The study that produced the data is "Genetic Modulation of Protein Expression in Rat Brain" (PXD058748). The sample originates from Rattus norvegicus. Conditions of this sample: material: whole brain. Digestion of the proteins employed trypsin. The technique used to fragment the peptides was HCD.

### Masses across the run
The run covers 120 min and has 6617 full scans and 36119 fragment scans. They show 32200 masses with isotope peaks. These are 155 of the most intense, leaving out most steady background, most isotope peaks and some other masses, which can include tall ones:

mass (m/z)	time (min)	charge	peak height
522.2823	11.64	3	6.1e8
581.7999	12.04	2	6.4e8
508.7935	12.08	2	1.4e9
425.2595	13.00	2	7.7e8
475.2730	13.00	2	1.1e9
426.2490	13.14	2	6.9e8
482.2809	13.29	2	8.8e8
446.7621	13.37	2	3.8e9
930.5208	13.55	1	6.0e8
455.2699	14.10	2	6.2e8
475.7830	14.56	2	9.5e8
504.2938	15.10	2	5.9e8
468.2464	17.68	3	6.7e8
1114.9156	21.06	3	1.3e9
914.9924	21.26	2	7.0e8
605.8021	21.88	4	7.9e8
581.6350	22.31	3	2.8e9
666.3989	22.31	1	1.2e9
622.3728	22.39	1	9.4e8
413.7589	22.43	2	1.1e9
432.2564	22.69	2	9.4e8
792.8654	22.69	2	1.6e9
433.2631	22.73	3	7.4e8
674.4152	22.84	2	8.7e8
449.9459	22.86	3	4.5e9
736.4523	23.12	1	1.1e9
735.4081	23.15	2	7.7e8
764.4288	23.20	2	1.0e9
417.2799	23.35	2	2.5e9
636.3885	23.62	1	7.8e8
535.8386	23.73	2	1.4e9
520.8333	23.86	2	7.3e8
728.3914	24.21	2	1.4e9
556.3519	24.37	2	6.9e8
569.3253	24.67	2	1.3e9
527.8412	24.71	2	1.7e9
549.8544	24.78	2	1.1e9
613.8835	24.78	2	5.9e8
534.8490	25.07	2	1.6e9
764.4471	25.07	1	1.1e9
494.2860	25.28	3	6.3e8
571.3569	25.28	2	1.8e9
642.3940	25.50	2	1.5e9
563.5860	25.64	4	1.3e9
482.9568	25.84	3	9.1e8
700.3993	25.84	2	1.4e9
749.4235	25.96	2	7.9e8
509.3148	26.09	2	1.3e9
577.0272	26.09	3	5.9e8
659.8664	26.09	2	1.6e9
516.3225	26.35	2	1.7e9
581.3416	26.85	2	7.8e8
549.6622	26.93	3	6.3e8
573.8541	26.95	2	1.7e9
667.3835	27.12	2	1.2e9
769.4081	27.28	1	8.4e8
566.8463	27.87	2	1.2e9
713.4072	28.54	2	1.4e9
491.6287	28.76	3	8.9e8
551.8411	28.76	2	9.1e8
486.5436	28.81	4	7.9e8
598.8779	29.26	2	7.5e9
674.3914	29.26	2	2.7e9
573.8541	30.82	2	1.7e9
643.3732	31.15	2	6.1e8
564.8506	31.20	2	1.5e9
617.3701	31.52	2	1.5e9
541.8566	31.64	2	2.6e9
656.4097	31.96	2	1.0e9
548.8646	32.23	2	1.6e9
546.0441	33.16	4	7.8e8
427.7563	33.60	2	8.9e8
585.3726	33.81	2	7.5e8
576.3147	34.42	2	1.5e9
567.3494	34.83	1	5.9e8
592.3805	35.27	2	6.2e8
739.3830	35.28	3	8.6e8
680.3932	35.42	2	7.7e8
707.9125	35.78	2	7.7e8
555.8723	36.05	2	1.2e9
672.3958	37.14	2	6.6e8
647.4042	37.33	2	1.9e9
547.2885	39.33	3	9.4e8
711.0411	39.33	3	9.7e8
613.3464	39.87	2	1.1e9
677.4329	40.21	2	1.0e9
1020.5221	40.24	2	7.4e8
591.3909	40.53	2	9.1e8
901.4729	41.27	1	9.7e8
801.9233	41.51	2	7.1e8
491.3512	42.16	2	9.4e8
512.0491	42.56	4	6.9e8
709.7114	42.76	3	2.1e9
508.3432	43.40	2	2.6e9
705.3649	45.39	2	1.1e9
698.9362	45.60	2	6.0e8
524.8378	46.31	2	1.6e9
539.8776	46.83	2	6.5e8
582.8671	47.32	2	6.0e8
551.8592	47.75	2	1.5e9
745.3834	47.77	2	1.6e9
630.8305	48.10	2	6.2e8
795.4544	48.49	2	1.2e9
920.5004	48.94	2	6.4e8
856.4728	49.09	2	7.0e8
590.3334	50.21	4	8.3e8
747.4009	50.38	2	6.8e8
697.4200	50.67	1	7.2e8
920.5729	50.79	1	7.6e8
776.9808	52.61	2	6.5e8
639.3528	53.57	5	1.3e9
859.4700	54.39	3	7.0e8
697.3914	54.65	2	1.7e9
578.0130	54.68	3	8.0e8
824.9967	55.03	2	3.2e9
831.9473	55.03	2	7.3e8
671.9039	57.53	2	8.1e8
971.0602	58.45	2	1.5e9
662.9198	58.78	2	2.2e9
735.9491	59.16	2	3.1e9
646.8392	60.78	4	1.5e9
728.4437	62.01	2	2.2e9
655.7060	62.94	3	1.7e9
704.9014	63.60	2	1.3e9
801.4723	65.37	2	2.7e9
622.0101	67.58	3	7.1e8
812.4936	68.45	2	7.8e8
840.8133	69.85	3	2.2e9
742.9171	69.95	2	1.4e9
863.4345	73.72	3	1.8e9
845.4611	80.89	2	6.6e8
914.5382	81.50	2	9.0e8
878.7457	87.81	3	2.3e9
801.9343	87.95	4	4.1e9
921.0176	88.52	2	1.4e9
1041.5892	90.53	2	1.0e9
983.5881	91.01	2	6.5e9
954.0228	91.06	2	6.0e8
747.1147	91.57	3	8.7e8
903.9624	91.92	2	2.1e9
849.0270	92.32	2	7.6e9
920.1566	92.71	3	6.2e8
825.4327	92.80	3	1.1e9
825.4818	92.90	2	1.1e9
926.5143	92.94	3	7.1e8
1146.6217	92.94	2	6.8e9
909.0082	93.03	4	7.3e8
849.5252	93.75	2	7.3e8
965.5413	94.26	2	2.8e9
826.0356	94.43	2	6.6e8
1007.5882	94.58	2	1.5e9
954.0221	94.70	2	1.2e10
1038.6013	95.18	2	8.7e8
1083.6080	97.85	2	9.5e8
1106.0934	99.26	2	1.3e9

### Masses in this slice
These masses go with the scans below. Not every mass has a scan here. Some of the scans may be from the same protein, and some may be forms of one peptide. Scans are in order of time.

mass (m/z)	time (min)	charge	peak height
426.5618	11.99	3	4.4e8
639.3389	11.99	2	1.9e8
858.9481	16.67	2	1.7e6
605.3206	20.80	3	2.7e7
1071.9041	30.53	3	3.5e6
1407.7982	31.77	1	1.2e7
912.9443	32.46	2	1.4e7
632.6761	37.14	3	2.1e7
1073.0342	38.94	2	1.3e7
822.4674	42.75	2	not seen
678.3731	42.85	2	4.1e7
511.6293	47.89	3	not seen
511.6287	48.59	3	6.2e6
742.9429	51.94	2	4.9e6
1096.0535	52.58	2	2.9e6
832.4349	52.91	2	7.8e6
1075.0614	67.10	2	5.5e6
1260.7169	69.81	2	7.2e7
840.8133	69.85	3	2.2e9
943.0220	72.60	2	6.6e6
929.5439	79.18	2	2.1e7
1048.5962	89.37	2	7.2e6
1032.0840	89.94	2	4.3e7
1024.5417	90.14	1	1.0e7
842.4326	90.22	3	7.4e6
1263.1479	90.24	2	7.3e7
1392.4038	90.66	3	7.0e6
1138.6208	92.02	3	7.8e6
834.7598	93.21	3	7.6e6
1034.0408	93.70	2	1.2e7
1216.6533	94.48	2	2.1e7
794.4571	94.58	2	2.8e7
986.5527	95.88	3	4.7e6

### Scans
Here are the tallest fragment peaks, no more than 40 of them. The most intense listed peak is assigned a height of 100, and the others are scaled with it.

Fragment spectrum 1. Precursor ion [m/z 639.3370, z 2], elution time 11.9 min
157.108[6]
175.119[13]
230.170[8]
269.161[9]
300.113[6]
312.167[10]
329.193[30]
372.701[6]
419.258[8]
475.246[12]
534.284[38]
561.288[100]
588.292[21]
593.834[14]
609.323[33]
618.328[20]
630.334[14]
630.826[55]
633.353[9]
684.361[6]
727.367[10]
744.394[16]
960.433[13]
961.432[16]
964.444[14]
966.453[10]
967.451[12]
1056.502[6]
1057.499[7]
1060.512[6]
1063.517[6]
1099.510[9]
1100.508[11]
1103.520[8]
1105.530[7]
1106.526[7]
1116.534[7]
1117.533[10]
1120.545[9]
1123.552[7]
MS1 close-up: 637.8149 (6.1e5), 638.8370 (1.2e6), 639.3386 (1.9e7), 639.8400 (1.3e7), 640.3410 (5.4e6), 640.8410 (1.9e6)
Possible peptides: {"[+304.2071]-NDVC[+57.0215]RPGR": "near certain, 98%"}
Protein: Sodium/potassium-transporting ATPase subunit beta-2 (Atp1b2, P13638)
Peaks accounted for: {"630.826": "prec-NH3²⁺", "534.284": "b2", "329.193": "y3", "744.394": "y6", "630.334": "prec-H2O²⁺", "175.119": "y1", "475.246": "b5²⁺", "312.167": "y3-NH3", "727.367": "y6-NH3", "633.353": "b3", "419.258": "b1", "372.701": "y6²⁺", "157.108": "y1-H2O"}

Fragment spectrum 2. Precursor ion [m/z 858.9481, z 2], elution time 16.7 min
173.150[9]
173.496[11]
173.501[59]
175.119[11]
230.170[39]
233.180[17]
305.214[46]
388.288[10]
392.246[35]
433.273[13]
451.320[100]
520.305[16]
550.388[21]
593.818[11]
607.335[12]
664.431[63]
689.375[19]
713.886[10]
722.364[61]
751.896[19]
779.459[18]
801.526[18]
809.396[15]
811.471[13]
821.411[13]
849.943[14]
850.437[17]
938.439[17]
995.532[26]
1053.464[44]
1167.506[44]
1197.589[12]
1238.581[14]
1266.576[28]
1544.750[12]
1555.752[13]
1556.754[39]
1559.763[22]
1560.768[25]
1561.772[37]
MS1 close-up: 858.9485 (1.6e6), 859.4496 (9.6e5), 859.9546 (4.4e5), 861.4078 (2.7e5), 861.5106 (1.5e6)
Possible peptides: {"[+304.2071]-SQSDSEDNVK[+304.2071]": "near certain, 99%"}
Protein: GRIP and coiled-coil domain-containing protein 2 (Gcc2, D3ZZL9)
Peaks accounted for: {"451.320": "y1", "664.431": "y3", "722.364": "b4", "305.214": "tag ion", "1167.506": "b8", "1053.464": "b7", "392.246": "b1", "1266.576": "b9", "995.532": "y6", "550.388": "y2", "779.459": "y4", "850.437": "prec-NH3²⁺", "938.439": "b6", "520.305": "b2", "809.396": "b5", "849.943": "prec-H2O²⁺", "1238.581": "a9", "1197.589": "y8", "607.335": "b3"}

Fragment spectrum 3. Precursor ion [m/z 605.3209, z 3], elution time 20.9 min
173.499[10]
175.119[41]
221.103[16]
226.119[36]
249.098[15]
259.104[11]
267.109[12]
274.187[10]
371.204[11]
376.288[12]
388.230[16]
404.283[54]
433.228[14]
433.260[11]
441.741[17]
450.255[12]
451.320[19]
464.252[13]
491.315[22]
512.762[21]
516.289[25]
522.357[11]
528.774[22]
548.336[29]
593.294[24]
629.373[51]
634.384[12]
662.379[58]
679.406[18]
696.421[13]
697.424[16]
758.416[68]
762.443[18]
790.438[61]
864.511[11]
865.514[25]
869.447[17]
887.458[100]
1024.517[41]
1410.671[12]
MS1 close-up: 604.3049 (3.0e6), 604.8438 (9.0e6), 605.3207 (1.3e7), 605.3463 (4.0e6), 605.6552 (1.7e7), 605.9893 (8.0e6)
Possible peptides: {"[+304.2071]-VSGNQHEELQNVR": "near certain, 99%"}
Protein: Atlastin-1 (Atl1, Q6PST4)
Peaks accounted for: {"887.458": "y7", "758.416": "y6", "790.438": "b5", "662.379": "b4", "404.283": "b1", "629.373": "y5", "175.119": "y1", "1024.517": "y8", "548.336": "b3", "516.289": "y4", "593.294": "b8²⁺", "528.774": "b7²⁺", "491.315": "b2", "512.762": "y8²⁺", "762.443": "a5", "869.447": "y7-H2O", "388.230": "y3", "249.098": "int. HE-H2O", "464.252": "b6²⁺", "634.384": "a4", "267.109": "int. HE", "376.288": "a1", "1410.671": "y12", "259.104": "int. SGN", "371.204": "y3-NH3", "274.187": "y2"}

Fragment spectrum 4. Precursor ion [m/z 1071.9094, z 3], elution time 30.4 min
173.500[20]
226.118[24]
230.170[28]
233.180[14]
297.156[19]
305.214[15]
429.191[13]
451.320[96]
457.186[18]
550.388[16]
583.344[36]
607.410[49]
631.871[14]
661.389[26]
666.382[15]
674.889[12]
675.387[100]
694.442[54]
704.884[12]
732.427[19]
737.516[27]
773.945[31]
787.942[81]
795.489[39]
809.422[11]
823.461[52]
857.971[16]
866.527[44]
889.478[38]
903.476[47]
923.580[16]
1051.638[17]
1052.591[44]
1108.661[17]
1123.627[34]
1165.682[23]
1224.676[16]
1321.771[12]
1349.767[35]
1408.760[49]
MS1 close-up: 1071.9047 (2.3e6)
Possible peptides: {"[+304.2071]-K[+304.2071]GEQGGPSPQAC[+57.0215]PSTAGEATSGVK[+304.2071]": "near certain, 99%"}
Protein: Translation initiation factor eIF2B subunit delta (Eif2b4, Q63186)
Peaks accounted for: {"675.387": "b8²⁺", "451.320": "y1", "787.942": "b10²⁺", "694.442": "y4", "823.461": "b11²⁺", "607.410": "y3", "1408.760": "y12", "903.476": "b12²⁺", "1052.591": "y8", "866.527": "y6", "795.489": "y5", "583.344": "b6²⁺", "1349.767": "b8", "1123.627": "y9", "737.516": "b1", "226.118": "int. PQ", "1165.682": "b6", "297.156": "int. PQA", "457.186": "int. PQAC[+57.0215]", "1051.638": "b4", "1108.661": "b5", "550.388": "y2", "1224.676": "y10", "923.580": "b3", "305.214": "tag ion", "666.382": "b8-H2O²⁺", "631.871": "b7²⁺", "704.884": "y12²⁺", "1321.771": "a8"}

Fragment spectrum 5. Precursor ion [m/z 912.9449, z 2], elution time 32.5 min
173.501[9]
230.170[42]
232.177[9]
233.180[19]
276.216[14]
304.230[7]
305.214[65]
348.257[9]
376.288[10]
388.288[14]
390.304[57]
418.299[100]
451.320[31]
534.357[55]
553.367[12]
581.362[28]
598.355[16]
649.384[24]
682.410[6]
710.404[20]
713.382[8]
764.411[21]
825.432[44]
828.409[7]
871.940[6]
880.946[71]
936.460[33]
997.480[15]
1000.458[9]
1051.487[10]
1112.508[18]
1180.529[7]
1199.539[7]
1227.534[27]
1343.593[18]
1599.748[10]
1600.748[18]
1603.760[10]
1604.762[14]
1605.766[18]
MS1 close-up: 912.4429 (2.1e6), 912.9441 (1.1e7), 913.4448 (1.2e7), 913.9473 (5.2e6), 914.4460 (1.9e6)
Possible peptides: {"[+304.2071]-IYEDGDDDM[+15.9949]K[+304.2071]": "near certain, 99%"}
Protein: Calcyclin-binding protein (Cacybp, Q6AYK6)
Peaks accounted for: {"418.299": "b1", "880.946": "prec-CH4SO²⁺", "305.214": "tag ion", "390.304": "a1", "534.357": "y2-CH4SO", "825.432": "b4", "936.460": "y6-CH4SO", "451.320": "y1", "581.362": "b2", "1227.534": "b8", "649.384": "y3-CH4SO", "764.411": "y4-CH4SO", "710.404": "b3", "1343.593": "y9-CH4SO", "1112.508": "b7", "598.355": "y2", "997.480": "b6", "553.367": "a2", "1051.487": "y7-CH4SO", "1000.458": "y6", "713.382": "y3", "1180.529": "y8-CH4SO", "828.409": "y4", "1199.539": "a8", "682.410": "a3"}

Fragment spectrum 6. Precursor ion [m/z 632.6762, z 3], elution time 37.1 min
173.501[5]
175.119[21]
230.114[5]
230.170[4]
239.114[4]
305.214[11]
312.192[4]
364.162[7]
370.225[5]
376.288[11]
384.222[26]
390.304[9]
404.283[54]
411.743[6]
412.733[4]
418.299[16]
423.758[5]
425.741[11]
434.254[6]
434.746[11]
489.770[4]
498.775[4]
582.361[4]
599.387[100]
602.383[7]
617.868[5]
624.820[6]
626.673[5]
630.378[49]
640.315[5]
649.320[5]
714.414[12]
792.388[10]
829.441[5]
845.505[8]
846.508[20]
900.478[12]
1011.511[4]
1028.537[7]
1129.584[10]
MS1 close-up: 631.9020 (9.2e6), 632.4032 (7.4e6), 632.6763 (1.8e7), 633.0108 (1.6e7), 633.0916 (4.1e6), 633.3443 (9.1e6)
Possible peptides: {"[+304.2071]-VPEHTQADDPTLLR": "near certain, 99%"}
Protein: Translation initiation factor eIF2B subunit delta (Eif2b4, Q63186)
Peaks accounted for: {"599.387": "y5", "404.283": "b1", "630.378": "b3", "384.222": "b4²⁺", "175.119": "y1", "900.478": "y8", "714.414": "y6", "425.741": "b5-H2O²⁺", "434.746": "b5²⁺", "305.214": "tag ion", "376.288": "a1", "1129.584": "y10", "602.383": "a3", "1028.537": "y9", "364.162": "int. PEH", "624.820": "y11-H2O²⁺", "640.315": "b9-H2O²⁺", "649.320": "b9²⁺", "230.114": "int. TQ", "829.441": "y7", "626.673": "prec-H2O³⁺", "312.192": "int. PTL", "489.770": "b6-H2O²⁺", "239.114": "int. HT", "582.361": "y5-NH3", "1011.511": "y9-NH3", "498.775": "b6²⁺"}

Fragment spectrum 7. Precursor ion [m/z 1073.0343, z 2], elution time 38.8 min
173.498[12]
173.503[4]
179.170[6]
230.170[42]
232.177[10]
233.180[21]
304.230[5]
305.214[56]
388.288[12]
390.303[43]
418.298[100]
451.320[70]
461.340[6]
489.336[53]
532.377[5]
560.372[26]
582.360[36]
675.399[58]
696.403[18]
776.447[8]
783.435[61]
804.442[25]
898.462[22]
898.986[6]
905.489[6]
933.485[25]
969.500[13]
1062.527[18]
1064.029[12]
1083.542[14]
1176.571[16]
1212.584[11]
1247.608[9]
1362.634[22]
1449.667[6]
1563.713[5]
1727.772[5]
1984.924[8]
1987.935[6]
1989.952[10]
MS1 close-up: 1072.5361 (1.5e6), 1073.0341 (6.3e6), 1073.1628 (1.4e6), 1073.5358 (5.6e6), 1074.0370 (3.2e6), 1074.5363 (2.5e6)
Possible peptides: {"[+304.2071]-LAADEEENADSNMK[+304.2071]": "near certain, 99%"}
Protein: Transferrin receptor protein 1 (Tfrc, Q99376)
Peaks accounted for: {"418.298": "b1", "451.320": "y1", "783.435": "y4", "675.399": "b4", "305.214": "tag ion", "489.336": "b2", "390.303": "a1", "582.360": "y2", "560.372": "b3", "933.485": "b6", "804.442": "b5", "1362.634": "b10", "898.462": "y5", "696.403": "y3", "1062.527": "b7", "1176.571": "b8", "1083.542": "y7", "969.500": "y6", "1064.029": "prec-H2O²⁺", "1212.584": "y8", "1247.608": "b9", "776.447": "a5", "905.489": "a6", "461.340": "a2", "1449.667": "b11", "1727.772": "y13", "532.377": "a3", "1563.713": "b12"}

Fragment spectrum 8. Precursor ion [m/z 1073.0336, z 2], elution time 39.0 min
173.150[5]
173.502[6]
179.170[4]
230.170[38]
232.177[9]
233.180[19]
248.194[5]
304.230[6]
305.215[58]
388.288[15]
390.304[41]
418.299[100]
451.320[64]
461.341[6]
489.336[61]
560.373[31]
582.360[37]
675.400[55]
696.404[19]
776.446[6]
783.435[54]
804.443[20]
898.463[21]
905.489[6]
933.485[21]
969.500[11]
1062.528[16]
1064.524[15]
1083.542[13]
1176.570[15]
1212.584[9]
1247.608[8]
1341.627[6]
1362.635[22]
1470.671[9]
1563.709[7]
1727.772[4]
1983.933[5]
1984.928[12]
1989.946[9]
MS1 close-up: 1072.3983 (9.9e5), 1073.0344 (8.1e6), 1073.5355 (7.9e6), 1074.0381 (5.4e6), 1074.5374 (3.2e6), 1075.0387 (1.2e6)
Same precursor as scan 7 and at about the same time. Shared peaks include scan 7's y2, y3, y4, y5, y6, y7, y8 and y13.
Possible peptides: {"[+304.2071]-LAADEEENADSNMK[+304.2071]": "near certain, 99%"}
Protein: Transferrin receptor protein 1 (Tfrc, Q99376)
Peaks accounted for: {"418.299": "b1", "451.320": "y1", "489.336": "b2", "305.215": "tag ion", "675.400": "b4", "783.435": "y4", "390.304": "a1", "582.360": "y2", "560.373": "b3", "1362.635": "b10", "933.485": "b6", "898.463": "y5", "804.443": "b5", "696.404": "y3", "1062.528": "b7", "1176.570": "b8", "1064.524": "prec-NH3²⁺", "1083.542": "y7", "969.500": "y6", "1470.671": "y10", "1212.584": "y8", "1247.608": "b9", "1563.709": "b12", "905.489": "a6", "461.341": "a2", "776.446": "a5", "1341.627": "y9", "1727.772": "y13"}

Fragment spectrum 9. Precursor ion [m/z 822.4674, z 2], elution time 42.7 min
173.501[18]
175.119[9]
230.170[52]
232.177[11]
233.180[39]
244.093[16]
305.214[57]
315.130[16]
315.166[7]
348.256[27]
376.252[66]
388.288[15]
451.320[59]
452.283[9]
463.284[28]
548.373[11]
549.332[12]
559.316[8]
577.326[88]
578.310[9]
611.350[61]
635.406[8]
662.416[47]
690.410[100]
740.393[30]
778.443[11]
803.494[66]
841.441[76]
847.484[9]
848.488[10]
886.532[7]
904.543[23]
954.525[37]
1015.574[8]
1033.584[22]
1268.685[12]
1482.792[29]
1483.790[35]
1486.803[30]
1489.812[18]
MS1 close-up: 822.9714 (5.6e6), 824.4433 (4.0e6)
Possible peptides: {"[+304.2071]-ASNIITEC[+57.0215]K[+304.2071]": "near certain, 99%"}
Protein: Serine/threonine-protein kinase MRCK alpha (Cdc42bpa, O54874)
Peaks accounted for: {"690.410": "b4", "577.326": "b3", "841.441": "y4", "376.252": "b1", "803.494": "b5", "611.350": "y2", "451.320": "y1", "305.214": "tag ion", "662.416": "a4", "954.525": "y5", "740.393": "y3", "463.284": "b2", "348.256": "a1", "904.543": "b6", "1033.584": "b7", "549.332": "a3", "1268.685": "y8", "1015.574": "b7-H2O", "559.316": "b3-H2O", "315.166": "int. SNI", "886.532": "b6-H2O"}

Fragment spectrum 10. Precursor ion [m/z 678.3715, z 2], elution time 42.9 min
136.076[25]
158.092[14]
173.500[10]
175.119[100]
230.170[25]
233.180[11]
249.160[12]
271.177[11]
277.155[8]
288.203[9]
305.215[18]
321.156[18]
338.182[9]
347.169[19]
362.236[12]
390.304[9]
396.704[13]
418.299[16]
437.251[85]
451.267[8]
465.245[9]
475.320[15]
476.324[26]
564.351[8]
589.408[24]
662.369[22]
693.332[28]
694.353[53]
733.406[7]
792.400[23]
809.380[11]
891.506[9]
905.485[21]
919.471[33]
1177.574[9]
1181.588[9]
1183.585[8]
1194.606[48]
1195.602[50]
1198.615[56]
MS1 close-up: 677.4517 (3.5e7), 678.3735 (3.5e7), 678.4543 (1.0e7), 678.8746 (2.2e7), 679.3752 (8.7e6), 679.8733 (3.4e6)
Possible peptides: {"[+304.2071]-C[+57.0215]NNVLYIR": "near certain, 99%"}
Protein: Small nuclear ribonucleoprotein F (Snrpf, A6IFZ1)
Peaks accounted for: {"175.119": "y1", "437.251": "a1", "693.332": "b3", "136.076": "Imm-Y", "792.400": "b4", "905.485": "b5", "305.215": "tag ion", "158.092": "y1-NH3", "271.177": "y2-NH3", "288.203": "y2", "891.506": "y7", "465.245": "b1", "451.267": "y3", "564.351": "y4"}

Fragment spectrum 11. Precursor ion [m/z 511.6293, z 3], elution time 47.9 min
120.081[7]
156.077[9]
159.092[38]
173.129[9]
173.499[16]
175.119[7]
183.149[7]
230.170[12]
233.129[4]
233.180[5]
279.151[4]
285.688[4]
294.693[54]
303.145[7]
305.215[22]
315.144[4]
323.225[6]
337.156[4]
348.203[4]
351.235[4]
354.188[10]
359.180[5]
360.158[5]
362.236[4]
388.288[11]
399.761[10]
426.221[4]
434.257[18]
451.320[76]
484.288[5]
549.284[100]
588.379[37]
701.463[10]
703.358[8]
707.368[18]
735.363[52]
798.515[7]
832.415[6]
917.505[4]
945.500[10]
Possible peptides: {"[+304.2071]-EDWPLHK[+304.2071]": "near certain, 99%"}
Protein: N-lysine methyltransferase SMYD2 (Smyd2, Q7M6Z3)
Peaks accounted for: {"549.284": "b2", "451.320": "y1", "294.693": "y2²⁺", "735.363": "b3", "159.092": "Imm-W", "588.379": "y2", "305.215": "tag ion", "707.368": "a3", "434.257": "b1", "945.500": "b5", "399.761": "y4²⁺", "701.463": "y3", "798.515": "y4", "832.415": "b4", "484.288": "y5-NH3²⁺", "351.235": "y3²⁺", "348.203": "int. PLH", "917.505": "a5"}

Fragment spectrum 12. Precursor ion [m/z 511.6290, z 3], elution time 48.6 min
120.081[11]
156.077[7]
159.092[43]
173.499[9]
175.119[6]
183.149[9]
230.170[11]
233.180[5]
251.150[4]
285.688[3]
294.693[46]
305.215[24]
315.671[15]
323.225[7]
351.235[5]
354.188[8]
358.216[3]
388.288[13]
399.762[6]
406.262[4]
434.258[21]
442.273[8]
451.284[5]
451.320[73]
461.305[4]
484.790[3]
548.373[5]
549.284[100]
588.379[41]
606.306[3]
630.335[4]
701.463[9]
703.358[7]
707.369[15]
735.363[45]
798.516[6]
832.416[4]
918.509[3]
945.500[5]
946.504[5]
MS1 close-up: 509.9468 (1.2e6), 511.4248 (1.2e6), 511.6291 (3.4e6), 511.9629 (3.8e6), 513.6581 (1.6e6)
Same precursor as scan 11. Recurring here: that scan's b5, y1, y2, y2²⁺, y3, y3²⁺, y4 and y4²⁺.
Possible peptides: {"[+304.2071]-EDWPLHK[+304.2071]": "near certain, 99%"}
Protein: N-lysine methyltransferase SMYD2 (Smyd2, Q7M6Z3)
Peaks accounted for: {"549.284": "b2", "451.320": "y1", "294.693": "y2²⁺", "735.363": "b3", "159.092": "Imm-W", "588.379": "y2", "305.215": "tag ion", "434.258": "b1", "707.369": "a3", "701.463": "y3", "399.762": "y4²⁺", "798.516": "y4", "351.235": "y3²⁺", "946.504": "b5 M+1", "945.500": "b5", "406.262": "a1", "251.150": "int. LH", "832.416": "b4"}

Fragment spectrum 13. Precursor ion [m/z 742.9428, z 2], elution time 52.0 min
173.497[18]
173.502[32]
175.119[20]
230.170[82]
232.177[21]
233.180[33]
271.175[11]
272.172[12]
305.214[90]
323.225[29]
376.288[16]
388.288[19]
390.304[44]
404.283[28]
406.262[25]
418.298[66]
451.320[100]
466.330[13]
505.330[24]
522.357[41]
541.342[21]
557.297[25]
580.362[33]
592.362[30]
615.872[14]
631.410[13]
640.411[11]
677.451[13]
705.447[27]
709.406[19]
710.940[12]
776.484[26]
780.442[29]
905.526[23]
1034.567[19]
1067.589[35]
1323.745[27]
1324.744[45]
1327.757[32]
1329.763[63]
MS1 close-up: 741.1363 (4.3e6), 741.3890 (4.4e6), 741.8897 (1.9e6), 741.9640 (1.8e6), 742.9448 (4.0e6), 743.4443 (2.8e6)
Possible peptides: {"[+304.2071]-ISSLAEEK[+304.2071]": "near certain, 99%"}
Protein: GRIP and coiled-coil domain-containing protein 2 (Gcc2, D3ZZL9)
Peaks accounted for: {"451.320": "y1", "305.214": "tag ion", "418.298": "b1", "390.304": "a1", "1067.589": "y7", "580.362": "y2", "592.362": "b3", "780.442": "y4", "705.447": "b4", "776.484": "b5", "505.330": "b2", "905.526": "b6", "709.406": "y3", "1034.567": "b7", "677.451": "a4"}

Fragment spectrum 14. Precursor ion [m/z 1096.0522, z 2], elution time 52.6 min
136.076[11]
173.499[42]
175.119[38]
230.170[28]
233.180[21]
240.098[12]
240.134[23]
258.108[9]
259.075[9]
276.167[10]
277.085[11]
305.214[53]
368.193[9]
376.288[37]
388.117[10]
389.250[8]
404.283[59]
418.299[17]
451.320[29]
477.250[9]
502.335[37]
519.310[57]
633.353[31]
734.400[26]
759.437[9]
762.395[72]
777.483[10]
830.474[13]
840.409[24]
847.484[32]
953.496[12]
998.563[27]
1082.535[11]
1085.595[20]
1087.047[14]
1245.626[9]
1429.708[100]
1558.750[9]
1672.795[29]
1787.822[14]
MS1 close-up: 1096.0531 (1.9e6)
Possible peptides: {"[+304.2071]-VDNEPSC[+57.0215]SPAAQELLTR": "near certain, 99%"}
Protein: Protein TANC1 (Tanc1, Q6F6B3)
Peaks accounted for: {"1429.708": "y13", "762.395": "b4", "404.283": "b1", "519.310": "b2", "305.214": "tag ion", "175.119": "y1", "376.288": "a1", "502.335": "y4", "633.353": "b3", "1672.795": "y15", "998.563": "y9", "734.400": "a4", "240.134": "int. PAA", "1085.595": "y10", "1087.047": "prec-H2O²⁺", "1787.822": "y16", "830.474": "y7", "240.098": "int. QE-H2O", "276.167": "y2", "759.437": "y6", "368.193": "int. PAAQ", "1245.626": "y11", "1558.750": "y14", "258.108": "int. QE", "389.250": "y3"}

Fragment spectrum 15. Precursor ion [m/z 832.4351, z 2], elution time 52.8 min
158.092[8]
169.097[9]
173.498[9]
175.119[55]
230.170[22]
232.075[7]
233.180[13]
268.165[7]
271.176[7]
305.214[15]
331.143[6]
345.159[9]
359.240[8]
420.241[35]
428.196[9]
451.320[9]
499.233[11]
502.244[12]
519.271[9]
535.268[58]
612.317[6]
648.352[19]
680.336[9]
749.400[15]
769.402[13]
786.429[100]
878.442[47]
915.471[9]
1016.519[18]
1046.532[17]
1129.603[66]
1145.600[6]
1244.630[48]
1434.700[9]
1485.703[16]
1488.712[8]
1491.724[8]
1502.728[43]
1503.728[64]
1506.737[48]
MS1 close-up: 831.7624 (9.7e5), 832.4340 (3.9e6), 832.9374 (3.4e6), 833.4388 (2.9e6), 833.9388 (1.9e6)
Possible peptides: {"[+304.2071]-DDITEPAVC[+57.0215]ALR": "near certain, 99%"}
Protein: Junction plakoglobin (Jup, Q6P0K8)
Peaks accounted for: {"786.429": "y7", "1129.603": "y10", "535.268": "b2", "175.119": "y1", "1244.630": "y11", "878.442": "b5", "420.241": "b1", "648.352": "b3", "1016.519": "y9", "1046.532": "b7", "305.214": "tag ion", "749.400": "b4", "769.402": "y7-NH3", "502.244": "y4-NH3", "499.233": "int. PAVC[+57.0215]A", "345.159": "int. C[+57.0215]AL", "169.097": "int. PA", "915.471": "y8", "519.271": "y4", "428.196": "int. PAVC[+57.0215]", "359.240": "y3", "158.092": "y1-NH3", "232.075": "int. C[+57.0215]A", "268.165": "int. PAV", "271.176": "y2-NH3", "331.143": "int. AVC[+57.0215]", "1145.600": "b8", "612.317": "int. PAVC[+57.0215]AL"}

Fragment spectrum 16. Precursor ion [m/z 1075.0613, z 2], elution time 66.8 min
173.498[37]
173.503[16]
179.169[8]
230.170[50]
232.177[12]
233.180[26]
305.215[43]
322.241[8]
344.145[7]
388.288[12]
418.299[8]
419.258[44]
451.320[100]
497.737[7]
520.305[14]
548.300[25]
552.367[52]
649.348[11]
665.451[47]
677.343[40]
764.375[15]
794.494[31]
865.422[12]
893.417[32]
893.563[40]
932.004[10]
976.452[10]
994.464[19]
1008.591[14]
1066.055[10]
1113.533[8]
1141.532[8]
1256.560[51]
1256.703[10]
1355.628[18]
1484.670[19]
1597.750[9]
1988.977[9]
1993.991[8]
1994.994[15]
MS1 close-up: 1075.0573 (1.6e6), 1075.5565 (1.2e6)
Possible peptides: {"[+304.2071]-NEESETFDVELTK[+304.2071]": "near certain, 99%"}
Protein: Multiple PDZ domain protein (Mpdz, O55164)
Peaks accounted for: {"451.320": "y1", "552.367": "y2", "1256.560": "b8", "665.451": "y3", "419.258": "b1", "305.215": "tag ion", "893.563": "y5", "677.343": "b3", "893.417": "b5", "794.494": "y4", "548.300": "b2", "1484.670": "b10", "994.464": "b6", "1355.628": "b9", "764.375": "b4", "1008.591": "y6", "520.305": "a2", "865.422": "a5", "649.348": "a3", "1256.703": "y8", "1066.055": "prec-H2O²⁺", "976.452": "b6-H2O", "1597.750": "b11", "1113.533": "a7", "1141.532": "b7", "344.145": "int. DVE"}

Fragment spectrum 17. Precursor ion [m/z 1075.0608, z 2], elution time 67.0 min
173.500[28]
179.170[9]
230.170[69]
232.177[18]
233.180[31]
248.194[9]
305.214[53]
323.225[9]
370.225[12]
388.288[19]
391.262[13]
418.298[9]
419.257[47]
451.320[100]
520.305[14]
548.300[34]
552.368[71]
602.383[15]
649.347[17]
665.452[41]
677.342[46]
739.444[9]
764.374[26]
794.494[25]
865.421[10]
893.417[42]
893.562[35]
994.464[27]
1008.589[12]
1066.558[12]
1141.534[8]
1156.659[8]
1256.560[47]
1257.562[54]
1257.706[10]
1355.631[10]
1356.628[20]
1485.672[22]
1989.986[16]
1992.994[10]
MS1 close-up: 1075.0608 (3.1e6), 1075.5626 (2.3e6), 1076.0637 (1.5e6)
The same precursor as scan 16 and at about the same time. The peaks in common include scan 16's b8, b9, y1, y2, y3, y4, y5 and y6.
Possible peptides: {"[+304.2071]-NEESETFDVELTK[+304.2071]": "near certain, 99%"}
Protein: Multiple PDZ domain protein (Mpdz, O55164)
Peaks accounted for: {"451.320": "y1", "552.368": "y2", "1257.562": "b8 M+1", "305.214": "tag ion", "1256.560": "b8", "419.257": "b1", "677.342": "b3", "893.417": "b5", "665.452": "y3", "893.562": "y5", "548.300": "b2", "994.464": "b6", "764.374": "b4", "794.494": "y4", "649.347": "a3", "520.305": "a2", "391.262": "a1", "1008.589": "y6", "1355.631": "b9", "865.421": "a5", "1141.534": "b7"}

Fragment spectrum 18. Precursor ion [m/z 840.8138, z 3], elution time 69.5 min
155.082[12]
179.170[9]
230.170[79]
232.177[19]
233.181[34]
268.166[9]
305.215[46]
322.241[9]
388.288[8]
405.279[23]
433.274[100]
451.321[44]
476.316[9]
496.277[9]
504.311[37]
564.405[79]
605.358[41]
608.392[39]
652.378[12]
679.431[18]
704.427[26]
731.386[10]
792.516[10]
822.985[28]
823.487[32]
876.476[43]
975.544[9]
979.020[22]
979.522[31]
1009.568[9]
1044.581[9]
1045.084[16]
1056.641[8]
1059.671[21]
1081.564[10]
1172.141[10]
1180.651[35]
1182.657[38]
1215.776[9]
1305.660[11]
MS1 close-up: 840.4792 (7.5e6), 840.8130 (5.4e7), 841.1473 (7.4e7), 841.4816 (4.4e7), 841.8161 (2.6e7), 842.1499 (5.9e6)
Possible peptides: {"[+304.2071]-QATVGDVNTDRPGLLDLK[+304.2071]": "near certain, 99%"}
Protein: Acyl-CoA-binding protein (Dbi, P11030)
Peaks accounted for: {"433.274": "b1", "564.405": "y2", "305.215": "tag ion", "451.321": "y1", "876.476": "b6", "605.358": "b3", "608.392": "y8²⁺", "504.311": "b2", "823.487": "y12²⁺ M+1", "979.522": "b16²⁺ M+1", "822.985": "y12²⁺", "704.427": "b4", "405.279": "a1", "979.020": "b16²⁺", "1059.671": "y7", "679.431": "y3", "1045.084": "y17²⁺ M+1", "155.082": "int. PG", "1305.660": "b10", "731.386": "b11²⁺", "792.516": "y4", "496.277": "int. PGLLD", "1215.776": "y8", "268.166": "int. PGL", "476.316": "a2", "975.544": "b7", "1044.581": "y17²⁺"}

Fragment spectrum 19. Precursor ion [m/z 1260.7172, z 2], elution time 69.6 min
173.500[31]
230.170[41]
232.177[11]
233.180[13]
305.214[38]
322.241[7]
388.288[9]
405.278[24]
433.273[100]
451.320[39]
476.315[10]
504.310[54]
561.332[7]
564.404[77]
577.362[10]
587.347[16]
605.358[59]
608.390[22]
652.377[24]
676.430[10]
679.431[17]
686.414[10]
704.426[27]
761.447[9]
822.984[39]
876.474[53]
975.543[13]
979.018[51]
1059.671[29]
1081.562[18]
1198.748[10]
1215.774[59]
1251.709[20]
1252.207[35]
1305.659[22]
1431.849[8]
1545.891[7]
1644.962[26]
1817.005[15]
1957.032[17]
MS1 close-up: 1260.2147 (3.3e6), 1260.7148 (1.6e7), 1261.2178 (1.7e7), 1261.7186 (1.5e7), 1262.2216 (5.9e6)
The same neutral mass as scan 18, in a different charge state and at about the same time. Shared peaks include that scan's b10, b16²⁺, y1, y2, y3, y7, y8 and y12²⁺.
Possible peptides: {"[+304.2071]-QATVGDVNTDRPGLLDLK[+304.2071]": "near certain, 99%"}
Protein: Acyl-CoA-binding protein (Dbi, P11030)
Peaks accounted for: {"433.273": "b1", "564.404": "y2", "1215.774": "y8", "605.358": "b3", "504.310": "b2", "876.474": "b6", "979.018": "b16²⁺", "451.320": "y1", "822.984": "y12²⁺", "305.214": "tag ion", "1252.207": "prec-NH3²⁺", "1059.671": "y7", "704.426": "b4", "1644.962": "y12", "405.278": "a1", "1305.659": "b10", "1251.709": "prec-H2O²⁺", "679.431": "y3", "1957.032": "b16", "587.347": "b3-H2O", "1817.005": "y14", "975.543": "b7", "1198.748": "y8-NH3", "476.315": "a2", "577.362": "a3", "686.414": "b4-H2O", "676.430": "a4", "761.447": "b5", "1431.849": "y10", "1545.891": "y11"}

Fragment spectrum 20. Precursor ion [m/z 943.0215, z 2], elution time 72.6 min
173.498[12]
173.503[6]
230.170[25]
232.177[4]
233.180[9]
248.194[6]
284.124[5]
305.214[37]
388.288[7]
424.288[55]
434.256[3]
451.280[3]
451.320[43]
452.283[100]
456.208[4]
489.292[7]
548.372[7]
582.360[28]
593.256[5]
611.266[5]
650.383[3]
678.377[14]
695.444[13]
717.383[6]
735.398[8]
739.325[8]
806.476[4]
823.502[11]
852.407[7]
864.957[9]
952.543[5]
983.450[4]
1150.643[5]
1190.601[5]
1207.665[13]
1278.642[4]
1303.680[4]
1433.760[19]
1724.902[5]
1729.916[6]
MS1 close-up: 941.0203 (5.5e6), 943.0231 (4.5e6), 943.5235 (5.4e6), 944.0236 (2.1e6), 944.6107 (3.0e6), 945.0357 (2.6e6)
Possible peptides: {"[+304.2071]-FPEGPTEQLMK[+304.2071]": "near certain, 99%"}
Protein: Bifunctional epoxide hydrolase 2 (Ephx2, P80299)
Peaks accounted for: {"452.283": "b1", "424.288": "a1", "451.320": "y1", "305.214": "tag ion", "582.360": "y2", "1433.760": "y10", "678.377": "b3", "695.444": "y3", "1207.665": "y8", "823.502": "y4", "735.398": "b4", "717.383": "y10²⁺", "1150.643": "y7", "952.543": "y5", "611.266": "int. PEGPTE", "1190.601": "b8", "284.124": "int. PEG", "1303.680": "b9", "806.476": "y4-NH3", "456.208": "int. PTEQ", "650.383": "a3"}

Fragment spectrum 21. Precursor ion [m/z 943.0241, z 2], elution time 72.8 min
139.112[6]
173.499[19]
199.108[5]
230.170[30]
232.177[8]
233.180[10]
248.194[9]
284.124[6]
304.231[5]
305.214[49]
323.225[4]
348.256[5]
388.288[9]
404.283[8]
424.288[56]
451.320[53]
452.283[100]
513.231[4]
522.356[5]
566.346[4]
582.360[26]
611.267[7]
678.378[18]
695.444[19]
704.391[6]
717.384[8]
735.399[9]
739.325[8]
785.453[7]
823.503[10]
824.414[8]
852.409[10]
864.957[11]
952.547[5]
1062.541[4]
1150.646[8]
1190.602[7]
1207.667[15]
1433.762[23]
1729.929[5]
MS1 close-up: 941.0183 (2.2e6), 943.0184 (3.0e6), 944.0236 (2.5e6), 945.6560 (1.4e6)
The same precursor as scan 20 and at about the same time. Shared peaks include that scan's y2, y3, y4, y5, y7, y8, y10 and y10²⁺.
Possible peptides: {"[+304.2071]-FPEGPTEQLMK[+304.2071]": "near certain, 99%"}
Protein: Bifunctional epoxide hydrolase 2 (Ephx2, P80299)
Peaks accounted for: {"452.283": "b1", "424.288": "a1", "451.320": "y1", "305.214": "tag ion", "582.360": "y2", "1433.762": "y10", "695.444": "y3", "678.378": "b3", "1207.667": "y8", "823.503": "y4", "735.399": "b4", "717.384": "y10²⁺", "1150.646": "y7", "1190.602": "b8", "611.267": "int. PEGPTE", "284.124": "int. PEG", "199.108": "int. PT", "952.547": "y5", "1062.541": "b7"}

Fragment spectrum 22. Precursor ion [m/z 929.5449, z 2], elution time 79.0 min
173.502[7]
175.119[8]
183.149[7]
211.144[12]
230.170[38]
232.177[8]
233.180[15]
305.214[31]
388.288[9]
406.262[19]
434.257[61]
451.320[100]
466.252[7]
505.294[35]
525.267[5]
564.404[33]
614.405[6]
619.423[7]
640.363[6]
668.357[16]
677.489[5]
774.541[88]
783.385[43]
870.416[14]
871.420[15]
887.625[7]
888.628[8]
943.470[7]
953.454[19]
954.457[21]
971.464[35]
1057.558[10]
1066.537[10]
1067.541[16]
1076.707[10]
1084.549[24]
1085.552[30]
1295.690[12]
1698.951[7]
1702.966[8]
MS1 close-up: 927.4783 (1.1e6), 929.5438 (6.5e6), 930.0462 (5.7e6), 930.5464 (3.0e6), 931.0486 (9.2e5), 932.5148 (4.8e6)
Possible peptides: {"[+304.2071]-EAYDSTLPLIK[+304.2071]": "near certain, 99%"}
Protein: Serine/threonine-protein kinase MRCK alpha (Cdc42bpa, O54874)
Peaks accounted for: {"451.320": "y1", "774.541": "y4", "434.257": "b1", "783.385": "b4", "971.464": "b6", "505.294": "b2", "564.404": "y2", "305.214": "tag ion", "1085.552": "b7 M+1", "1084.549": "b7", "954.457": "b6-H2O M+1", "953.454": "b6-H2O", "406.262": "a1", "668.357": "b3", "871.420": "b5 M+1", "870.416": "b5", "211.144": "int. LP", "1066.537": "b7-H2O", "183.149": "int. LP-CO", "943.470": "a6", "887.625": "y5", "640.363": "a3", "677.489": "y3"}

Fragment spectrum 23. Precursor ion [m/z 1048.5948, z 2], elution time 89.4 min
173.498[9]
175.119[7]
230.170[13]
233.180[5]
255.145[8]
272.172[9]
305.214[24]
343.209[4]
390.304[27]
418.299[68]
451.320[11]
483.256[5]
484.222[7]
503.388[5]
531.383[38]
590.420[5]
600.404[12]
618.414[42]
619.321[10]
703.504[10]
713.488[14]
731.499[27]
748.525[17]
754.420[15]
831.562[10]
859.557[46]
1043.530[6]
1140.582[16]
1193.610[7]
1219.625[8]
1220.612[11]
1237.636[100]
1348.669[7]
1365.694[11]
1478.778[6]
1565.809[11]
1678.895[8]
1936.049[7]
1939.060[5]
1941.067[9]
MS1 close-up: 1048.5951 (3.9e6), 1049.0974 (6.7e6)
Possible peptides: {"[+304.2071]-LLSLQPPGMTPVSQAPR": "near certain, 99%"}
Protein: Coronin-7 (Coro7, O35828)
Peaks accounted for: {"1237.636": "y12", "418.299": "b1", "859.557": "b5", "618.414": "b3", "531.383": "b2", "731.499": "b4", "390.304": "a1", "305.214": "tag ion", "1140.582": "y11", "754.420": "y7", "713.488": "b4-H2O", "600.404": "b3-H2O", "1565.809": "y15", "1365.694": "y13", "1220.612": "y12-NH3", "831.562": "a5", "619.321": "y12²⁺", "703.504": "a4", "272.172": "y2", "255.145": "y2-NH3", "1678.895": "y16", "1219.625": "y12-H2O", "175.119": "y1", "1348.669": "y13-NH3", "484.222": "int. PPGMT", "1478.778": "y14", "1043.530": "y10", "483.256": "int. PVSQA", "590.420": "a3", "503.388": "a2", "343.209": "y3"}

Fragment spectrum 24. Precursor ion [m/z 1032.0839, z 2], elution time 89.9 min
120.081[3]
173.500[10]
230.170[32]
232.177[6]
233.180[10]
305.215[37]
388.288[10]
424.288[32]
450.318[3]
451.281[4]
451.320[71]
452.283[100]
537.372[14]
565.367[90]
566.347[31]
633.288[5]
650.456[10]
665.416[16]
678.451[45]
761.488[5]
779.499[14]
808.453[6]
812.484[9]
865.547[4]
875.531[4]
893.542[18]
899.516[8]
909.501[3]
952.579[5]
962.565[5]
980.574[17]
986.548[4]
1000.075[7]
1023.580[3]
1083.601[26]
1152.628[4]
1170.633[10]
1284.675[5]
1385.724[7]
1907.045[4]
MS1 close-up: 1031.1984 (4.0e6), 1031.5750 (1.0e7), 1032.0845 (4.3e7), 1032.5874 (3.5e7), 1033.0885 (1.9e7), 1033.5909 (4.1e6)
Possible peptides: {"[+304.2071]-FLITNSPSSFVDK[+304.2071]": "near certain, 99%"}
Protein: 5'-nucleotidase domain containing 3 (Nt5dc3, D3ZAI6)
Peaks accounted for: {"452.283": "b1", "565.367": "b2", "451.320": "y1", "678.451": "b3", "305.215": "tag ion", "424.288": "a1", "566.347": "y2", "1083.601": "y7", "893.542": "b5", "980.574": "b6", "665.416": "y3", "537.372": "a2", "779.499": "b4", "650.456": "a3", "1170.633": "y8", "812.484": "y4", "899.516": "y5", "1385.724": "y10", "962.565": "b6-H2O", "952.579": "a6", "1284.675": "y9", "761.488": "b4-H2O", "633.288": "int. PSSFVD", "875.531": "b5-H2O", "865.547": "a5", "1152.628": "y8-H2O", "986.548": "y6", "1023.580": "prec-NH3²⁺", "120.081": "Imm-F"}

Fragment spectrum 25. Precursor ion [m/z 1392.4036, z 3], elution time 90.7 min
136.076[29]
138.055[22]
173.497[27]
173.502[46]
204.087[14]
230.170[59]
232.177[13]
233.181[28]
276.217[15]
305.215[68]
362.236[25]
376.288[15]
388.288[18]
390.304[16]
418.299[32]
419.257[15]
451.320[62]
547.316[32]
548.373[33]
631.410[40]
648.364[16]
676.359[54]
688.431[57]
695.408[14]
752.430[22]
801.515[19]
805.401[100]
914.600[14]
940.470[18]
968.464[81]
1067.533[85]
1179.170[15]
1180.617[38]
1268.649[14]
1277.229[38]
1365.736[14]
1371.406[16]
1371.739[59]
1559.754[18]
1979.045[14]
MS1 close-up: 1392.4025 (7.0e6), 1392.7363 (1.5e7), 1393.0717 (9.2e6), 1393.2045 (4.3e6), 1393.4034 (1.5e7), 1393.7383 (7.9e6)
Possible peptides: {"[+304.2071]-GGQEEYVLSYEPVNQQEVNYTRPVIILGPM[+15.9949]K[+304.2071]": "very likely, 90%"}
Protein: Disks large homolog 1 (Dlg1, Q62696)
Peaks accounted for: {"805.401": "b5", "1067.533": "b7", "968.464": "b6", "305.215": "tag ion", "451.320": "y1", "688.431": "y4-CH4SO", "676.359": "b4", "631.410": "y3-CH4SO", "1180.617": "b8", "547.316": "b3", "136.076": "Imm-Y", "362.236": "b1", "752.430": "y4", "801.515": "y5-CH4SO", "940.470": "a6", "1559.754": "b11", "648.364": "a4", "419.257": "b2", "695.408": "y3", "914.600": "y6-CH4SO"}

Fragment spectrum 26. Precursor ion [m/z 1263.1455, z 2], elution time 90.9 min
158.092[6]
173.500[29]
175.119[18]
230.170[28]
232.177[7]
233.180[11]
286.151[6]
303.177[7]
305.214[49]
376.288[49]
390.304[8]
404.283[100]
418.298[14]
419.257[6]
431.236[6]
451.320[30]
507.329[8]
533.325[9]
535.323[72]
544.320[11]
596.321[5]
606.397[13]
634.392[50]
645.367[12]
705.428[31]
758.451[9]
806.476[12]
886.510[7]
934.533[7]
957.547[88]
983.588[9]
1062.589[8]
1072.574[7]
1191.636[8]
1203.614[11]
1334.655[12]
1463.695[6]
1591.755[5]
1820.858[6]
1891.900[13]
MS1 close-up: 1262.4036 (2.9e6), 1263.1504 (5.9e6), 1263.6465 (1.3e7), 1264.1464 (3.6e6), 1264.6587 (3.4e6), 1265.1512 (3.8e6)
Possible peptides: {"[+304.2071]-VMVATQQEMMDAQLTLQQR": "near certain, 99%"}
Protein: NADH dehydrogenase [ubiquinone] 1 beta subcomplex subunit 7 (Ndufb7, D3ZLT1)
Peaks accounted for: {"404.283": "b1", "957.547": "y8", "535.323": "b2", "634.392": "b3", "376.288": "a1", "305.214": "tag ion", "705.428": "b4", "175.119": "y1", "1891.900": "y16", "606.397": "a3", "645.367": "y5", "806.476": "b5", "1334.655": "y11", "544.320": "y4", "1203.614": "y10", "758.451": "y6", "507.329": "a2", "1191.636": "b8", "1062.589": "b7", "934.533": "b6", "886.510": "y7", "303.177": "y2", "1072.574": "y9", "431.236": "y3", "286.151": "y2-NH3", "1463.695": "y12", "1820.858": "y15", "158.092": "y1-NH3", "1591.755": "y13"}

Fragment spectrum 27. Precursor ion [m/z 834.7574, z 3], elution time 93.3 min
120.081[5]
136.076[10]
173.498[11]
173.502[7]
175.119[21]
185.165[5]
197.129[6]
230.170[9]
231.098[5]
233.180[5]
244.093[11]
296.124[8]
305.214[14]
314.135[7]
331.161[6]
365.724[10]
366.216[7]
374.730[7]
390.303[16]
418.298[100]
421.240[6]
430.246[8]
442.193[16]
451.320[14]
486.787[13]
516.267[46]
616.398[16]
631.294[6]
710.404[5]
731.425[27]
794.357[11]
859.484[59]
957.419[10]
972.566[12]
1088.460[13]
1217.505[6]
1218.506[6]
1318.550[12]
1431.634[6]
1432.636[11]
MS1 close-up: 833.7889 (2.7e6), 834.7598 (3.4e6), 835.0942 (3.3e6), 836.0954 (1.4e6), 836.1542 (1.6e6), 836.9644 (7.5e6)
Possible peptides: {"[+304.2071]-IPTDQIVLTEMYYDGFHR": "near certain, 99%"}
Protein: ubiquitinyl hydrolase 1 (Usp31, D3ZU27)
Peaks accounted for: {"418.298": "b1", "859.484": "b5", "516.267": "y4", "731.425": "b4", "175.119": "y1", "390.303": "a1", "616.398": "b3", "442.193": "int. PTDQ", "305.214": "tag ion", "1088.460": "y8", "972.566": "b6", "1318.550": "y10", "794.357": "y6", "244.093": "int. DQ", "957.419": "y7", "136.076": "Imm-Y", "296.124": "int. PTD-H2O", "314.135": "int. PTD", "1218.506": "y9 M+1", "1431.634": "y11", "631.294": "y5", "1217.505": "y9", "120.081": "Imm-F", "231.098": "int. TE"}

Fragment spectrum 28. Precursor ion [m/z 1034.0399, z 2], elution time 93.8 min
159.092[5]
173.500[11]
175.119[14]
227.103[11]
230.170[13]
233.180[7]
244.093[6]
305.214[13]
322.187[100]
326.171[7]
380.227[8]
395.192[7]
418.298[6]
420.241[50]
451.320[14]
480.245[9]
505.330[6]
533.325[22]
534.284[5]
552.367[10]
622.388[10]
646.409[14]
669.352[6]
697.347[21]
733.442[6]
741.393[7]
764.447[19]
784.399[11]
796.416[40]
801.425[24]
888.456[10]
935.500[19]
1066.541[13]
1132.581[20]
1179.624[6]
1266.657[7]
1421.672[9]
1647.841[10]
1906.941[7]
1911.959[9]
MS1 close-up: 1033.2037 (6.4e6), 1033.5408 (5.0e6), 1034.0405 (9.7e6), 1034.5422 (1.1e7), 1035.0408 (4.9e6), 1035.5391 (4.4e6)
Possible peptides: {"[+304.2071]-DLLSSDMISPPLGDFR": "near certain, 99%"}
Protein: Cdc42 effector protein 2 (Cdc42ep2, Q5PQP4)
Peaks accounted for: {"322.187": "y2", "420.241": "b1", "801.425": "y7", "533.325": "b2", "1132.581": "y10", "935.500": "b6", "646.409": "b3", "175.119": "y1", "305.214": "tag ion", "1066.541": "b7", "784.399": "y7-NH3", "1647.841": "y15", "888.456": "y8", "480.245": "int. PPLGD", "1421.672": "y13", "1266.657": "b9", "1179.624": "b8", "733.442": "b4", "505.330": "a2"}

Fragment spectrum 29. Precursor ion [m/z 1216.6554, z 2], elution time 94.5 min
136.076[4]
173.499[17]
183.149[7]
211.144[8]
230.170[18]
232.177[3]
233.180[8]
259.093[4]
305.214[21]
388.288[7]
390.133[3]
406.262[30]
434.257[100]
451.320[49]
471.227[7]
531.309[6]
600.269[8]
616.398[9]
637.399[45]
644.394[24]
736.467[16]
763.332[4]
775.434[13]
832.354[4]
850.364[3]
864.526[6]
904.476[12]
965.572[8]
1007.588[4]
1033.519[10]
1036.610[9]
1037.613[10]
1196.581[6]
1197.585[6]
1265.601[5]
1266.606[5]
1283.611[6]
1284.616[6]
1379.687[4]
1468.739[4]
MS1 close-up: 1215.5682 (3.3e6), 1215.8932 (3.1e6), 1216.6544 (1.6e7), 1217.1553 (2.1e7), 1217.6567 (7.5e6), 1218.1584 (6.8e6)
Possible peptides: {"[+304.2071]-EPLMEEYSIATQVWK[+304.2071]": "near certain, 99%"}
Protein: AMP deaminase 2 (Ampd2, Q02356)
Peaks accounted for: {"434.257": "b1", "451.320": "y1", "637.399": "y2", "406.262": "a1", "644.394": "b3", "305.214": "tag ion", "736.467": "y3", "775.434": "b4", "904.476": "b5", "1033.519": "b6", "1037.613": "y6 M+1", "1036.610": "y6", "616.398": "a3", "965.572": "y5", "600.269": "int. PLMEE", "211.144": "int. PL", "471.227": "int. PLME", "183.149": "int. PL-CO", "1197.585": "b7 M+1", "1284.616": "b8 M+1", "531.309": "b2", "1196.581": "b7", "1283.611": "b8", "864.526": "y4", "1266.606": "b8-H2O M+1", "1265.601": "b8-H2O", "136.076": "Imm-Y", "763.332": "int. PLMEEY", "259.093": "int. EE", "390.133": "int. MEE"}

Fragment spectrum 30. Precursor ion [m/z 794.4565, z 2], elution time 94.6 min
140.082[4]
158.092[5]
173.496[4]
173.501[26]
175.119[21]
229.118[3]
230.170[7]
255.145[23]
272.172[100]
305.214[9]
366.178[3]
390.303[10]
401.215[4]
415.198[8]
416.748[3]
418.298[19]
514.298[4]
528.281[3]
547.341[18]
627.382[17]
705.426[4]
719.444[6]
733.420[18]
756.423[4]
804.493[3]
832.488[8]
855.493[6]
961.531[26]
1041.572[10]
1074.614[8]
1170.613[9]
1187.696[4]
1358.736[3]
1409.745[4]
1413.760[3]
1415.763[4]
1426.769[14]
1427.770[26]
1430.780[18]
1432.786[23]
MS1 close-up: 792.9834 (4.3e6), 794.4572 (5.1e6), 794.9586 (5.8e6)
Possible peptides: {"[+304.2071]-LEWVEIIEPR": "near certain, 99%"}
Protein: Rho GTPase-activating protein 39 (Arhgap39, A6HSD4)
Peaks accounted for: {"272.172": "y2", "961.531": "b5", "255.145": "y2-NH3", "175.119": "y1", "418.298": "b1", "733.420": "b3", "547.341": "b2", "627.382": "y5", "1041.572": "y8", "390.303": "a1", "305.214": "tag ion", "1170.613": "y9", "415.198": "int. EWV", "1074.614": "b6", "832.488": "b4", "855.493": "y7", "158.092": "y1-NH3", "1187.696": "b7", "514.298": "y4", "756.423": "y6", "705.426": "a3", "401.215": "y3", "804.493": "a4", "229.118": "int. VE", "528.281": "int. WVEI"}

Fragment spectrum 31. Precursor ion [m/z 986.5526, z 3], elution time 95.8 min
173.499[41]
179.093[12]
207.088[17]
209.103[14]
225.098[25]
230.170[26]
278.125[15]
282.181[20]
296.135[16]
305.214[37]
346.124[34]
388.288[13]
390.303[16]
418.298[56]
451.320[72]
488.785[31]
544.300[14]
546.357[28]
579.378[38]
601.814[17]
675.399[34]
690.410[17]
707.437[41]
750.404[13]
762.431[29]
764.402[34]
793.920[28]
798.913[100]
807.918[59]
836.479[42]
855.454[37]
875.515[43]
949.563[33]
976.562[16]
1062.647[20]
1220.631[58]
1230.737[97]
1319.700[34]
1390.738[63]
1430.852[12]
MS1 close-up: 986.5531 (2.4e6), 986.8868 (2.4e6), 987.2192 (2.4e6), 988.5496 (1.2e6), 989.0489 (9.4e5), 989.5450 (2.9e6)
Possible peptides: {"[+304.2071]-IQESLTEDVAHSLPALLEQQK[+304.2071]": "near certain, 99%"}
Protein: Nesprin-2 (Syne2, A0A8I5ZNW6)
Peaks accounted for: {"798.913": "b12-H2O²⁺", "1230.737": "y8", "451.320": "y1", "1390.738": "b10", "807.918": "b12²⁺", "1220.631": "b8", "418.298": "b1", "875.515": "b5", "836.479": "y4", "707.437": "y3", "579.378": "y2", "305.214": "tag ion", "855.454": "b13-H2O²⁺", "675.399": "b3", "1319.700": "b9", "764.402": "b11²⁺", "346.124": "int. TED", "949.563": "y5", "762.431": "b4", "546.357": "b2", "225.098": "int. HS", "282.181": "int. LPA", "1062.647": "y6", "207.088": "int. HS-H2O", "690.410": "y3-NH3", "296.135": "int. AHS", "390.303": "a1", "976.562": "b6", "278.125": "int. AHS-H2O", "209.103": "int. AH", "1430.852": "y10"}

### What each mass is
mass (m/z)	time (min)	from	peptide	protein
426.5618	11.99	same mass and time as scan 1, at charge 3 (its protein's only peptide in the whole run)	[+304.2071]-NDVC[+57.0215]RPGR	Atp1b2 (rests on one peptide)
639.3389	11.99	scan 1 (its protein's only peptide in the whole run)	[+304.2071]-NDVC[+57.0215]RPGR	Atp1b2 (rests on one peptide)
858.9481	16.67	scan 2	[+304.2071]-SQSDSEDNVK[+304.2071]	Gcc2
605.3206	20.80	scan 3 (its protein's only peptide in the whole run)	[+304.2071]-VSGNQHEELQNVR	Atl1 (rests on one peptide)
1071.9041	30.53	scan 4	[+304.2071]-K[+304.2071]GEQGGPSPQAC[+57.0215]PSTAGEATSGVK[+304.2071]	Eif2b4
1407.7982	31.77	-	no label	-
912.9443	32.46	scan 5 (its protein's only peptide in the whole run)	[+304.2071]-IYEDGDDDM[+15.9949]K[+304.2071]	Cacybp (rests on one peptide)
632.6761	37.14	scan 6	[+304.2071]-VPEHTQADDPTLLR	Eif2b4
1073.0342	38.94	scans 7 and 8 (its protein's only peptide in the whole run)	[+304.2071]-LAADEEENADSNMK[+304.2071]	Tfrc (rests on one peptide)
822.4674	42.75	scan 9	[+304.2071]-ASNIITEC[+57.0215]K[+304.2071]	Cdc42bpa
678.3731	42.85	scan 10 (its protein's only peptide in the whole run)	[+304.2071]-C[+57.0215]NNVLYIR	Snrpf (rests on one peptide)
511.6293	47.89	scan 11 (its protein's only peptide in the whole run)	[+304.2071]-EDWPLHK[+304.2071]	Smyd2 (rests on one peptide)
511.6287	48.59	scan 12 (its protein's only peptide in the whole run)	[+304.2071]-EDWPLHK[+304.2071]	Smyd2 (rests on one peptide)
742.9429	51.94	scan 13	[+304.2071]-ISSLAEEK[+304.2071]	Gcc2
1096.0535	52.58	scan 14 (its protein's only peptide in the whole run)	[+304.2071]-VDNEPSC[+57.0215]SPAAQELLTR	Tanc1 (rests on one peptide)
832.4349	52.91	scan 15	[+304.2071]-DDITEPAVC[+57.0215]ALR	Jup
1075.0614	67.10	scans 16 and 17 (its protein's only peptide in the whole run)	[+304.2071]-NEESETFDVELTK[+304.2071]	Mpdz (rests on one peptide)
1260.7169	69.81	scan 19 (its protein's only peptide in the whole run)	[+304.2071]-QATVGDVNTDRPGLLDLK[+304.2071]	Dbi (rests on one peptide)
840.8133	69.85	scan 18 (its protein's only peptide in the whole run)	[+304.2071]-QATVGDVNTDRPGLLDLK[+304.2071]	Dbi (rests on one peptide)
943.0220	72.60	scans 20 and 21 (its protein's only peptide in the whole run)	[+304.2071]-FPEGPTEQLMK[+304.2071]	Ephx2 (rests on one peptide)
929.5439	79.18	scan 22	[+304.2071]-EAYDSTLPLIK[+304.2071]	Cdc42bpa
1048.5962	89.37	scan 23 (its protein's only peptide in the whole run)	[+304.2071]-LLSLQPPGMTPVSQAPR	Coro7 (rests on one peptide)
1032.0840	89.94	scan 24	[+304.2071]-FLITNSPSSFVDK[+304.2071]	Nt5dc3
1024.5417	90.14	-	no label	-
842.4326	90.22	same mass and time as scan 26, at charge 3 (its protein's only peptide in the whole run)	[+304.2071]-VMVATQQEMMDAQLTLQQR	Ndufb7 (rests on one peptide)
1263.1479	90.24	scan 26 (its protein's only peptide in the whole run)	[+304.2071]-VMVATQQEMMDAQLTLQQR	Ndufb7 (rests on one peptide)
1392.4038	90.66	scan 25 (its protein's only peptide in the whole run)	[+304.2071]-GGQEEYVLSYEPVNQQEVNYTRPVIILGPM[+15.9949]K[+304.2071]	Dlg1 (rests on one peptide)
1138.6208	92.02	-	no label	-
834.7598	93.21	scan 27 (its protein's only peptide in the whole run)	[+304.2071]-IPTDQIVLTEMYYDGFHR	Usp31 (rests on one peptide)
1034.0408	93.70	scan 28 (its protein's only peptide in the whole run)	[+304.2071]-DLLSSDMISPPLGDFR	Cdc42ep2 (rests on one peptide)
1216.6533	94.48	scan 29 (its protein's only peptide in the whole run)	[+304.2071]-EPLMEEYSIATQVWK[+304.2071]	Ampd2 (rests on one peptide)
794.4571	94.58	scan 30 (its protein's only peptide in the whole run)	[+304.2071]-LEWVEIIEPR	Arhgap39 (rests on one peptide)
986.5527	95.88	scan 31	[+304.2071]-IQESLTEDVAHSLPALLEQQK[+304.2071]	Syne2

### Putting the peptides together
- Scans 2 and 13: 2 peptides of GRIP and coiled-coil domain-containing protein 2 (Gcc2, D3ZZL9). These scans cover residues 171-180 and 583-590 of its 1679 residues.
- Scans 4 and 6: 2 peptides of Translation initiation factor eIF2B subunit delta (Eif2b4, Q63186). These scans cover residues 119-142 and 144-157 of its 524 residues.
- Scans 9 and 22: 2 peptides of Serine/threonine-protein kinase MRCK alpha (Cdc42bpa, O54874). These scans cover residues 905-913 and 1218-1228 of its 1732 residues.